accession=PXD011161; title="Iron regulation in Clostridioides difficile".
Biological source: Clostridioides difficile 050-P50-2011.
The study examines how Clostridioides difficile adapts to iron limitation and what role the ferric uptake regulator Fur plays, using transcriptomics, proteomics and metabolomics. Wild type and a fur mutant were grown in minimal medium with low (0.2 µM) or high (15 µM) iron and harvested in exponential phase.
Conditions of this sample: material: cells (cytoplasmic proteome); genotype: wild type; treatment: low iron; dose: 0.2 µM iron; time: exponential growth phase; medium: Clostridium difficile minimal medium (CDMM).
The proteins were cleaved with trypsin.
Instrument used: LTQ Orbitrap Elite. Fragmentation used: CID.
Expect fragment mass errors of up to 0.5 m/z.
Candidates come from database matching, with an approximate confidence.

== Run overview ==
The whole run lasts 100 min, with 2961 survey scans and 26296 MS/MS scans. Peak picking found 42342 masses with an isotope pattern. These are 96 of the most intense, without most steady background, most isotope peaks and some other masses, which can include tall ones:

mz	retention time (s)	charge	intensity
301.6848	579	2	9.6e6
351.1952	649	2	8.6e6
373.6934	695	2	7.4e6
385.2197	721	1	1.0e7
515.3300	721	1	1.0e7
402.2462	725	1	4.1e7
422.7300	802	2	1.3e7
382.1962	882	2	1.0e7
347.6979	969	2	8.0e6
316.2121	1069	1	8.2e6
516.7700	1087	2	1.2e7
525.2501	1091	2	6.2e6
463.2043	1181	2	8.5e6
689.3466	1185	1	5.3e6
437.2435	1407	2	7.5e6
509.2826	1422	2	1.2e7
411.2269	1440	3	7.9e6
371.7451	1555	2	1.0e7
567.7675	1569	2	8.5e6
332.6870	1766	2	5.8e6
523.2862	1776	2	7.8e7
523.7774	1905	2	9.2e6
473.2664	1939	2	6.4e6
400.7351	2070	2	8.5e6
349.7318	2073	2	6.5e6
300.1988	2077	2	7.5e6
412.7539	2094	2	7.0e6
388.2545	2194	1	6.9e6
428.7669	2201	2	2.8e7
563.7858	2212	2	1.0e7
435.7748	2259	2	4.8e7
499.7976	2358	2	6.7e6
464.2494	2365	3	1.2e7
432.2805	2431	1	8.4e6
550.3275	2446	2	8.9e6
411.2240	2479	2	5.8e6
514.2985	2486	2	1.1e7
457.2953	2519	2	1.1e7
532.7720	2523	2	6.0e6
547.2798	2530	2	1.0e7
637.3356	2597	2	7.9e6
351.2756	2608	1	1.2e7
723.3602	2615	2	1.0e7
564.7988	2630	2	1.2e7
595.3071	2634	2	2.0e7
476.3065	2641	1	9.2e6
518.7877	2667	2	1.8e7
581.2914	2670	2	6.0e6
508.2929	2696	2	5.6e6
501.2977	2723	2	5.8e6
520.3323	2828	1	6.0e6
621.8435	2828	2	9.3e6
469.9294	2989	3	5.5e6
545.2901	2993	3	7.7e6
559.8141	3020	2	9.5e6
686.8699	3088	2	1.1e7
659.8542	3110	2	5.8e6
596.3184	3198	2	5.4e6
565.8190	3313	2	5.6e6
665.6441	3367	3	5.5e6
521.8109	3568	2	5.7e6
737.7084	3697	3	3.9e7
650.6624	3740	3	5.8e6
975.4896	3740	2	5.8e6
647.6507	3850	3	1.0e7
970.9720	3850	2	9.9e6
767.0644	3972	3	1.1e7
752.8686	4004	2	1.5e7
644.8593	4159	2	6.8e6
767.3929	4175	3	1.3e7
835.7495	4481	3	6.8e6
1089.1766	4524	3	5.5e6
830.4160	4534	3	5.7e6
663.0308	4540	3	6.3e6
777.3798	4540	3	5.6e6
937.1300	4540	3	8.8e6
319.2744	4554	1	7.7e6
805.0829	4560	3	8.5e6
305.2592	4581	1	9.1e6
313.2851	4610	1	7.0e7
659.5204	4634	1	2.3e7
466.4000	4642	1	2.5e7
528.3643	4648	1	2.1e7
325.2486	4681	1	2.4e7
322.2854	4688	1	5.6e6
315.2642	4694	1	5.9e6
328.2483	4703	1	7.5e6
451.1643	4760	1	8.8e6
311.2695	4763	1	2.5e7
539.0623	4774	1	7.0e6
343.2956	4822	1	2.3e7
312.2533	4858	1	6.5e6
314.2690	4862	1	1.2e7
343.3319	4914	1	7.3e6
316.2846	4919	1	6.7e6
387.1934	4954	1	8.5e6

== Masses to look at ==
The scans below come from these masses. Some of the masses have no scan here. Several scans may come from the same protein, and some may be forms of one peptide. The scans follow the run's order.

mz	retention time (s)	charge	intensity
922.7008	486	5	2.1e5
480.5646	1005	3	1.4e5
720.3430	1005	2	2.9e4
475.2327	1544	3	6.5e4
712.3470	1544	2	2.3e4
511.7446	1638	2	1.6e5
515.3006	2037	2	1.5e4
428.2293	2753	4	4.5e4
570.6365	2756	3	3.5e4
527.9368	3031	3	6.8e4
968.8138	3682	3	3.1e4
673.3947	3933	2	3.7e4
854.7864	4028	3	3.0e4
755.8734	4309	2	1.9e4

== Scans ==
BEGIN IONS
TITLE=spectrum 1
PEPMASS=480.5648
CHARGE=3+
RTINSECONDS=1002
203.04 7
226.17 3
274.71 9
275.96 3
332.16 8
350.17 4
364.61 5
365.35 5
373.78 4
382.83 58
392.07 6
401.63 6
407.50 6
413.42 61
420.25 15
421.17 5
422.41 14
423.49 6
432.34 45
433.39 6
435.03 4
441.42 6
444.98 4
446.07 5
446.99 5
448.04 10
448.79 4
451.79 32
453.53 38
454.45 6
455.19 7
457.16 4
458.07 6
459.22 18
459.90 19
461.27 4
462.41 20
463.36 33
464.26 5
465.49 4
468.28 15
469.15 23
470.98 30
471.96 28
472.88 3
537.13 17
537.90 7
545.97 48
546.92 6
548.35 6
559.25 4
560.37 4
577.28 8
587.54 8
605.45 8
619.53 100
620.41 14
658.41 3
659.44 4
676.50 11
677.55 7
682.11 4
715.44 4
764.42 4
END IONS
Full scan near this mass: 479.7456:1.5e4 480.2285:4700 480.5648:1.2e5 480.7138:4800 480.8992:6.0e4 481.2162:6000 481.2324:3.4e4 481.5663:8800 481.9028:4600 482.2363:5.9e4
Sequences that fit:
1. SDM(ox)QVVTDKGSTR [confident, 99%]
Source protein: Nitroreductase family (BN1095_450028, A0A031WG42)
Fragment ions: 420.25 (y4+); 548.35 (y5+); 274.71 (y5++); 764.42 (y7+); 382.83 (y7++); 432.34 (y8++); 545.97 (y10++); 619.53 (y11++); 413.42 (y11+++); 451.79 (y12+++); 203.04 (b2+); 350.17 (b3+); 577.28 (b5+); 676.50 (b6+); 421.17 (y4+ isotope)

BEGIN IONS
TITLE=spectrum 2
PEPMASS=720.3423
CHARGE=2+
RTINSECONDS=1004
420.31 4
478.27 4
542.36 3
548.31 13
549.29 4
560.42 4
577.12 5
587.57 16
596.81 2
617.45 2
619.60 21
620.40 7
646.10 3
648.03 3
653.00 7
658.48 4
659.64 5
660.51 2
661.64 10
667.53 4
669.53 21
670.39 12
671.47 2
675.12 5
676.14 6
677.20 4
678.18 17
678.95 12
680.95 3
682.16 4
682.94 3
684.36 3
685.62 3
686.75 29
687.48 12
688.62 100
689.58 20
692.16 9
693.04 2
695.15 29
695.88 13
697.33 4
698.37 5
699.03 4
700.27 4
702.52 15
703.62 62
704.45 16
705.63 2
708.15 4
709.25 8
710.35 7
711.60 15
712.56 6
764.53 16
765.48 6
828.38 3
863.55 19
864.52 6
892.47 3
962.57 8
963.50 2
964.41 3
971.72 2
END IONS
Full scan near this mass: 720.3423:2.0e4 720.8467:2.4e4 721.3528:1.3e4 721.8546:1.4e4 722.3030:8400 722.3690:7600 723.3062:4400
Same neutral mass as scan 1, in a different charge state and at about the same time. Recurring here: scan 1's y4+, y5+, y7+ and y11++.
Sequences that fit:
1. SDM(ox)QVVTDKGSTR [confident, 99%]
Source protein: Nitroreductase family (BN1095_450028, A0A031WG42)
Fragment ions: 420.31 (y4+); 548.31 (y5+); 764.53 (y7+); 863.55 (y8+); 962.57 (y9+); 619.60 (y11++); 478.27 (b4+); 892.47 (b8+); 711.60 (p-H2O++); 765.48 (y7+ isotope); 963.50 (y9+ isotope)

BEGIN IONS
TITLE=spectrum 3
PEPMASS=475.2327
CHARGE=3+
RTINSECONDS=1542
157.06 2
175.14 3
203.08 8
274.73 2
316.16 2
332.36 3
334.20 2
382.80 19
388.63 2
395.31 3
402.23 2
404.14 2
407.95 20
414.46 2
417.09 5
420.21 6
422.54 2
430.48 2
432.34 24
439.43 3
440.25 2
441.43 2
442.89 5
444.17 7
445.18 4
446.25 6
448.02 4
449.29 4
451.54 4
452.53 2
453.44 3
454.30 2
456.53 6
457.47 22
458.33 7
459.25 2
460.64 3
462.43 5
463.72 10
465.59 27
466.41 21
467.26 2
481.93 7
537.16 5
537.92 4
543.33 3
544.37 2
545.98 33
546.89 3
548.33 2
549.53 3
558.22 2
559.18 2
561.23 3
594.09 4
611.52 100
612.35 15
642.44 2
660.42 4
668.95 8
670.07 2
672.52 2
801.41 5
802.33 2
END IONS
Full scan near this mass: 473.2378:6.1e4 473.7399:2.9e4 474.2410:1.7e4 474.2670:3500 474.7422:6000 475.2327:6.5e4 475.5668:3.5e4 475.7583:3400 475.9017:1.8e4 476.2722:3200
Relative to scan 2, the neutral mass is about 15.99 Da lighter. Shared peaks include scan 2's y4+ and y5+. Shifted by that mass, divided by the ion's charge: that scan's y11++ to 611.52.
Sequences that fit:
1. SDMQVVTDKGSTR [confident, 99%]
Source protein: Nitroreductase family (BN1095_450028, A0A031WG42)
Fragment ions: 420.21 (y4+); 548.33 (y5+); 382.80 (y7++); 432.34 (y8++); 545.98 (y10++); 611.52 (y11++); 407.95 (y11+++); 203.08 (b2+); 334.20 (b3+); 561.23 (b5+)

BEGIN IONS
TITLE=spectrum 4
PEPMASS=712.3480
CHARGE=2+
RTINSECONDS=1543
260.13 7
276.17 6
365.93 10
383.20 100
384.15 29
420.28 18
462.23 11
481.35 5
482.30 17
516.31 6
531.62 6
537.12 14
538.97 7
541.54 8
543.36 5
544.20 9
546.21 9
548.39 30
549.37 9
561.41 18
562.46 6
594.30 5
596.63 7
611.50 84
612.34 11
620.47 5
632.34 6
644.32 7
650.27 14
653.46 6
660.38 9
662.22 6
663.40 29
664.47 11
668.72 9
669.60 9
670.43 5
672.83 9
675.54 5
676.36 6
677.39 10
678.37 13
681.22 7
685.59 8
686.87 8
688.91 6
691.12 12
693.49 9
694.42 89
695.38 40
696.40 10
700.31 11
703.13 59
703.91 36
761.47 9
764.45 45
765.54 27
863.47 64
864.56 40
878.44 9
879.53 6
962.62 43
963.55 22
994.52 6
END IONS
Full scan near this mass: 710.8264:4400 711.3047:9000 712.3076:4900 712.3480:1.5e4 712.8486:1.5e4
Same neutral mass as scan 3, in a different charge state and at about the same time. The peaks in common include that scan's b5+, y4+, y5+ and y11++.
Sequences that fit:
1. SDMQVVTDKGSTR [confident, 99%]
Source protein: Nitroreductase family (BN1095_450028, A0A031WG42)
Fragment ions: 276.17 (y2+); 420.28 (y4+); 548.39 (y5+); 663.40 (y6+); 764.45 (y7+); 863.47 (y8+); 962.62 (y9+); 611.50 (y11++); 462.23 (b4+); 561.41 (b5+); 660.38 (b6+); 761.47 (b7+); 543.36 (b5-H2O+); 544.20 (b5-NH3+); 632.34 (a6+); 703.13 (p-H2O++); 549.37 (y5+ isotope); 562.46 (b5+ isotope); 664.47 (y6+ isotope); 765.54 (y7+ isotope); 864.56 (y8+ isotope); 963.55 (y9+ isotope)

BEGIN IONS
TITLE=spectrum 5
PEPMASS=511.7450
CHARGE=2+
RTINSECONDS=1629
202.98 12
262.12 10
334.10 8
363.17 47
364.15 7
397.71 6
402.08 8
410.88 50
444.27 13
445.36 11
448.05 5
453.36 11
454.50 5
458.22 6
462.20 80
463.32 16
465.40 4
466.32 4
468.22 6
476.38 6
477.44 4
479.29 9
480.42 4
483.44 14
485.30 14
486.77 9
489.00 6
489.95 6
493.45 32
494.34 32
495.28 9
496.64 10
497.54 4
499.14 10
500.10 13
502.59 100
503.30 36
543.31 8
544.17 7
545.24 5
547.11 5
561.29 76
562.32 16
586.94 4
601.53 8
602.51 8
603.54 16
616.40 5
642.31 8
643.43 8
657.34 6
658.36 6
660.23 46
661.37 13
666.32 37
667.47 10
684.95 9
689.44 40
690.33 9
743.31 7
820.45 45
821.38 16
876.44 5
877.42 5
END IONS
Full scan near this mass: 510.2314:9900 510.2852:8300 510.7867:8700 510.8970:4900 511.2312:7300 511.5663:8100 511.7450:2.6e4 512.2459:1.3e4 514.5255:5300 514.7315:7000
Compared with scan 3, this peptide measures about 401.20 Da lighter. Recurring here: that scan's b2+ and b3+. Moved by the same mass, divided by the ion's charge: scan 3's y11++ to 410.88 (y7++ here).
Sequences that fit:
1. SDMQVVTDK [confident, 99%]
Source protein: Nitroreductase family (BN1095_450028, A0A031WG42)
Fragment ions: 262.12 (y2+); 363.17 (y3+); 462.20 (y4+); 561.29 (y5+); 689.44 (y6+); 820.45 (y7+); 410.88 (y7++); 468.22 (y8++); 202.98 (b2+); 334.10 (b3+); 660.23 (b6+); 876.44 (b8+); 642.31 (b6-H2O+); 743.31 (b7-H2O+); 444.27 (y4-H2O+ or b4-H2O+); 502.59 (p-H2O++); 364.15 (y3+ isotope); 463.32 (y4+ isotope); 562.32 (y5+ isotope); 661.37 (b6+ isotope); 690.33 (y6+ isotope); 821.38 (y7+ isotope)

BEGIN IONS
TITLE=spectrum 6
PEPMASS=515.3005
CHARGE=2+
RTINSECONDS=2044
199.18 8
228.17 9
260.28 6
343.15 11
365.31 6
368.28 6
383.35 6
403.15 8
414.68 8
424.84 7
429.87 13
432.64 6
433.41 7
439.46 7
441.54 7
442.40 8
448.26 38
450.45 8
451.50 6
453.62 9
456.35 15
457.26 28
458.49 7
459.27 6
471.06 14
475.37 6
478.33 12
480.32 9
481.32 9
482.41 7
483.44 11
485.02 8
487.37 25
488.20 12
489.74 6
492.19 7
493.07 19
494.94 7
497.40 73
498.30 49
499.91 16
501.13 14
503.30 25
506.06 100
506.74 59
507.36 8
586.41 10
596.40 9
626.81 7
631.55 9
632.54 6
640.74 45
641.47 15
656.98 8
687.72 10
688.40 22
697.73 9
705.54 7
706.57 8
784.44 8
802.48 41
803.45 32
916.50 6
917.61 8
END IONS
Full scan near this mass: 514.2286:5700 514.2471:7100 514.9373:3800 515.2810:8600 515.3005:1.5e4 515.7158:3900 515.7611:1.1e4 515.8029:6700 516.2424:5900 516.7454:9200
Sequences that fit:
1. INDTVLVQK [confident, 98%]
Source protein: DNA ligase (ligA, Q180F3)
Fragment ions: 487.37 (y4+); 586.41 (y5+); 802.48 (y7+); 916.50 (y8+); 228.17 (b2+); 343.15 (b3+); 784.44 (y7-H2O+); 506.06 (p-H2O++)

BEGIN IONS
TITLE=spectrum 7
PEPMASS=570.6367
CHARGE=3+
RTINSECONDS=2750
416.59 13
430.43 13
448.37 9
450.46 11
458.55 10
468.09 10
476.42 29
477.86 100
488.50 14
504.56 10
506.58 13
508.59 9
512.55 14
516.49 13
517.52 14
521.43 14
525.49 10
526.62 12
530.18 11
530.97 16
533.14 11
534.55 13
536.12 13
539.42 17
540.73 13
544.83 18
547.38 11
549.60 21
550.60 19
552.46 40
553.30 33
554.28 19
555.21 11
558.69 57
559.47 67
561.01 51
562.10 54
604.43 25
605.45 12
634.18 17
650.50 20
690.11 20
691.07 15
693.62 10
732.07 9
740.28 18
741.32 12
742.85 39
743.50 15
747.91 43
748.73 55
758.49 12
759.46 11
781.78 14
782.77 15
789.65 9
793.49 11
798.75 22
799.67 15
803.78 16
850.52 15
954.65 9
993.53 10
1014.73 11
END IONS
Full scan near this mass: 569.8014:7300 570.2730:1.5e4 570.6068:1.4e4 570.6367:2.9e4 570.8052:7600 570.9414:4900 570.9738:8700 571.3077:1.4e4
Sequences that fit:
1. NTDIKEEYLSEIKK [confident, 99%]
Source protein: Nitroreductase family (BN1095_450028, A0A031WG42)
Fragment ions: 517.52 (y4+); 604.43 (y5+); 634.18 (y10++); 747.91 (y12++); 798.75 (y13++); 993.53 (b8+); 605.45 (y5+ isotope)

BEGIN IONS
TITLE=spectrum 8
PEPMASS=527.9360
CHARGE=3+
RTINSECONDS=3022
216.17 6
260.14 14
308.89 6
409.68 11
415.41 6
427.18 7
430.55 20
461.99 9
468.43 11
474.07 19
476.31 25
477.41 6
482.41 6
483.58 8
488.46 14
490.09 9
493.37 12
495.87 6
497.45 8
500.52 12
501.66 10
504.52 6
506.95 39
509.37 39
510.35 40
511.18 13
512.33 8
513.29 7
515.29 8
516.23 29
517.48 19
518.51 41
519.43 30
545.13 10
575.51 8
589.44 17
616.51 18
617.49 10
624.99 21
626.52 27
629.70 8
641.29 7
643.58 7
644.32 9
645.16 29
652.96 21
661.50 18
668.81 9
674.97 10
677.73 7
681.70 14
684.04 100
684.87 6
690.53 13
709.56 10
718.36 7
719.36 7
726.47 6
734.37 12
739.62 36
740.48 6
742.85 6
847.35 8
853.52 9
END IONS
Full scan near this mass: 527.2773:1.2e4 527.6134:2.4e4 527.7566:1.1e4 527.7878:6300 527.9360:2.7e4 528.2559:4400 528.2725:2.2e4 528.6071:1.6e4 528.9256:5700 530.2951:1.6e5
Compared with scan 7, this peptide measures about 128.10 Da lighter. Moved by the same mass, divided by the ion's charge: that scan's y5+ to 476.31 (y4+ here), y12++ to 684.04 (y11++ here), y13++ to 734.37 (y12++ here).
Sequences that fit:
1. NTDIKEEYLSEIK [tentative, 55%]
Source protein: Nitroreductase family (BN1095_450028, A0A031WG42), if the peptide is right
Fragment ions: 260.14 (y2+); 476.31 (y4+); 589.44 (y5+); 626.52 (y10++); 684.04 (y11++); 734.37 (y12++); 216.17 (b2+); 718.36 (b12++); 427.18 (b4-NH3+); 488.46 (b8-H2O++); 652.96 (b11-H2O++); 709.56 (b12-H2O++); 477.41 (y4+ isotope)

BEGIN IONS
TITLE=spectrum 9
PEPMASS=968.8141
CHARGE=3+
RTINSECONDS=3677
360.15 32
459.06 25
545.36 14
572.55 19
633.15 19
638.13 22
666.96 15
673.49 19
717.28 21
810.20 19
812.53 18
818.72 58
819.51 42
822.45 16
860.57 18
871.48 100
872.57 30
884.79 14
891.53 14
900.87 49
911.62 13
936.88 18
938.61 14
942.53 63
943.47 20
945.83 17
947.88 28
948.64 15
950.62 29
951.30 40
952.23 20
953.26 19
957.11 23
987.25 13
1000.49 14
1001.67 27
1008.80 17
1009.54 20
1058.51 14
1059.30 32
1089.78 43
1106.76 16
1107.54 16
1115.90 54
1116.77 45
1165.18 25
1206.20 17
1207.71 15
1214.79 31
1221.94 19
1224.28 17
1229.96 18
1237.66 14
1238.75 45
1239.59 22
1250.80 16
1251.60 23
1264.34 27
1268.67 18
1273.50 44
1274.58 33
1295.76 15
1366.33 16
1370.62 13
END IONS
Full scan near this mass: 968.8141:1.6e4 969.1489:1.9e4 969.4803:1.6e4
Sequences that fit:
1. ITTIFVNNTTYGM(ox)TGGQM(ox)APTTLVGQR [confident, 99%]
Source protein: 2-oxoglutarate oxidoreductase (porB_2, A0A031WCZ3)
Fragment ions: 360.15 (y3+); 673.49 (y6+); 871.48 (y8+); 942.53 (y9+); 545.36 (y10++); 1274.58 (y12+); 818.72 (y16++); 900.87 (y17++); 951.30 (y18++); 1001.67 (y19++); 1058.51 (y20++); 1115.90 (y21++); 1165.18 (y22++); 1238.75 (y23++); 1268.67 (b11+); 1273.50 (b24++); 891.53 (y17-H2O++); 1251.60 (b11-NH3+); 1214.79 (b23-H2O++); 872.57 (y8+ isotope); 943.47 (y9+ isotope)

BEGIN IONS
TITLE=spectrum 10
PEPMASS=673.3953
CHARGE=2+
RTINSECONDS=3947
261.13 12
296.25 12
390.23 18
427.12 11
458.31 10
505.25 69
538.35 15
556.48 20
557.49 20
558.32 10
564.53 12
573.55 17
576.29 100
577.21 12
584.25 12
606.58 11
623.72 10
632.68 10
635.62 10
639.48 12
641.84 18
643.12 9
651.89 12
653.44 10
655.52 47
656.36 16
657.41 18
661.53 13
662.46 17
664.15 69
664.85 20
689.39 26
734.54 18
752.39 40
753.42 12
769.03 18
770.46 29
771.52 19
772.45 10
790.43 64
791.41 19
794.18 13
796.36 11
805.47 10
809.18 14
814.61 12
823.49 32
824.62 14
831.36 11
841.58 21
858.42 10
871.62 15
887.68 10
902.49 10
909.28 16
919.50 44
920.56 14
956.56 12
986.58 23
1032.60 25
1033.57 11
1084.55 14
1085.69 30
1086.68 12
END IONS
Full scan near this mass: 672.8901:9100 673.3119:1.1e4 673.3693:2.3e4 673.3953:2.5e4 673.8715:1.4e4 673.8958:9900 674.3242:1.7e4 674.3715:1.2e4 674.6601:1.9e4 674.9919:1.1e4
Sequences that fit:
1. FIVDGGTVVLAVR [fairly confident, 90%]
Source protein: Nitroreductase family (BN1095_450028, A0A031WG42)
Fragment ions: 458.31 (y4+); 814.61 (y8+); 871.62 (y9+); 986.58 (y10+); 1085.69 (y11+); 261.13 (b2+); 639.48 (y6-NH3+); 664.15 (p-H2O++); 1086.68 (y11+ isotope)

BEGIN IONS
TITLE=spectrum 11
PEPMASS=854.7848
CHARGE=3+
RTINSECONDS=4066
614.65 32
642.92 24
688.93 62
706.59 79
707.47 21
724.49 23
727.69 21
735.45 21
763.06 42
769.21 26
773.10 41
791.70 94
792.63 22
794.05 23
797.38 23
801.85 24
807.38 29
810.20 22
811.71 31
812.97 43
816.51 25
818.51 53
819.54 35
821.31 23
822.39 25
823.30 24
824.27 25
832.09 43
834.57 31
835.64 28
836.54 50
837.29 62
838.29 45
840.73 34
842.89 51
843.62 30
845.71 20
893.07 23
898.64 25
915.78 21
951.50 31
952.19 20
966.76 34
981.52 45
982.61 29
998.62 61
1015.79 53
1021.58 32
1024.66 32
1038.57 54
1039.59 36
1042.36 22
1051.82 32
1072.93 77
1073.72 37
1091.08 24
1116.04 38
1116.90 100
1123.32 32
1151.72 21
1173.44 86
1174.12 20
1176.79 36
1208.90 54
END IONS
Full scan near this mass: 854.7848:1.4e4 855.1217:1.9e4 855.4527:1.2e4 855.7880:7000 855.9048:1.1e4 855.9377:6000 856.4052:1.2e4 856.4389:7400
Sequences that fit:
1. LGINSDKEVTGIIAIGYGENVSNAK [fairly confident, 90%]
Source protein: Nitroreductase family (BN1095_450028, A0A031WG42)
Fragment ions: 818.51 (y8+); 981.52 (y9+); 1038.57 (y10+); 1151.72 (y11+); 614.65 (b12++); 706.59 (b14++); 763.06 (b15++); 791.70 (b16++); 1072.93 (b21++); 1116.04 (b22++); 1173.44 (b23++); 1208.90 (b24++); 819.54 (y8+ isotope); 982.61 (y9+ isotope)

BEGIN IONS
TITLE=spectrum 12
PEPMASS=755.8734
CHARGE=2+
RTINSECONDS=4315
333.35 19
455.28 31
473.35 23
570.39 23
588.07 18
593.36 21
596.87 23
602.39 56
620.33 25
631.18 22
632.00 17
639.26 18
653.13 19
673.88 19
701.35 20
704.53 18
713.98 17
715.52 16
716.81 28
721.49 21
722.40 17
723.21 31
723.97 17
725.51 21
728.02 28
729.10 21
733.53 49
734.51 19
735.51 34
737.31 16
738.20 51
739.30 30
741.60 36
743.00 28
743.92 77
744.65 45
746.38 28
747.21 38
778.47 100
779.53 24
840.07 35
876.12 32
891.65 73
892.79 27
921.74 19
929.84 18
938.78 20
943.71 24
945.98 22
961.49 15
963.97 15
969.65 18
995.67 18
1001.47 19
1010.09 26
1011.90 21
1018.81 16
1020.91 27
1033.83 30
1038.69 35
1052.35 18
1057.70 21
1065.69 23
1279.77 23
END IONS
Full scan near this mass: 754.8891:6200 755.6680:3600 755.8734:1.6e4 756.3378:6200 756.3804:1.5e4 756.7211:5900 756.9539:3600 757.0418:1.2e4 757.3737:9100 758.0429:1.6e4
Sequences that fit:
1. (pyro)-QM(ox)LTFLGQM(ox)ITGR [confident, 99%]
Source protein: Zinc metalloprotease (CD630_21290, Q185R9)
Fragment ions: 333.35 (y3+); 593.36 (y5+); 721.49 (y6+); 778.47 (y7+); 891.65 (y8+); 1038.69 (y9+); 570.39 (y10++); 473.35 (b4+); 620.33 (b5+); 733.53 (b6+); 1065.69 (b9+); 1279.77 (b11+); 455.28 (b4-H2O+); 602.39 (b5-H2O+); 715.52 (b6-H2O+); 747.21 (p-H2O++); 734.51 (b6+ isotope); 779.53 (y7+ isotope); 892.79 (y8+ isotope)

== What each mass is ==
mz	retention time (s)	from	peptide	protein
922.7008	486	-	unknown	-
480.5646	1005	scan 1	SDM(ox)QVVTDKGSTR	Nitroreductase family (A0A031WG42)
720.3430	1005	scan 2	SDM(ox)QVVTDKGSTR	Nitroreductase family (A0A031WG42)
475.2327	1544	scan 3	SDMQVVTDKGSTR	Nitroreductase family (A0A031WG42)
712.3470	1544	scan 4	SDMQVVTDKGSTR	Nitroreductase family (A0A031WG42)
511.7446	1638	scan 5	SDMQVVTDK	Nitroreductase family (A0A031WG42)
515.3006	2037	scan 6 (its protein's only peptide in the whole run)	INDTVLVQK	ligA (rests on one peptide)
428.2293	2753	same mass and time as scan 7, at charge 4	NTDIKEEYLSEIKK	Nitroreductase family (A0A031WG42)
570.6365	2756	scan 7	NTDIKEEYLSEIKK	Nitroreductase family (A0A031WG42)
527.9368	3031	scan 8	NTDIKEEYLSEIK (uncertain)	Nitroreductase family (A0A031WG42), if the peptide is right
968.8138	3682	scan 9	ITTIFVNNTTYGM(ox)TGGQM(ox)APTTLVGQR	2-oxoglutarate oxidoreductase (A0A031WCZ3)
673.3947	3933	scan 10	FIVDGGTVVLAVR	Nitroreductase family (A0A031WG42)
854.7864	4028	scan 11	LGINSDKEVTGIIAIGYGENVSNAK	Nitroreductase family (A0A031WG42)
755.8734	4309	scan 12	(pyro)-QM(ox)LTFLGQM(ox)ITGR	Zinc metalloprotease (Q185R9)

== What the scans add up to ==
- Scans 1, 2, 3, 4, 5, 7, 10 and 11: 5 peptides of Nitroreductase family (BN1095_450028, A0A031WG42). These scans cover residues 18-31, 123-147, 161-173 and 220-232 of its 289 residues. Scan 8 may belong here too.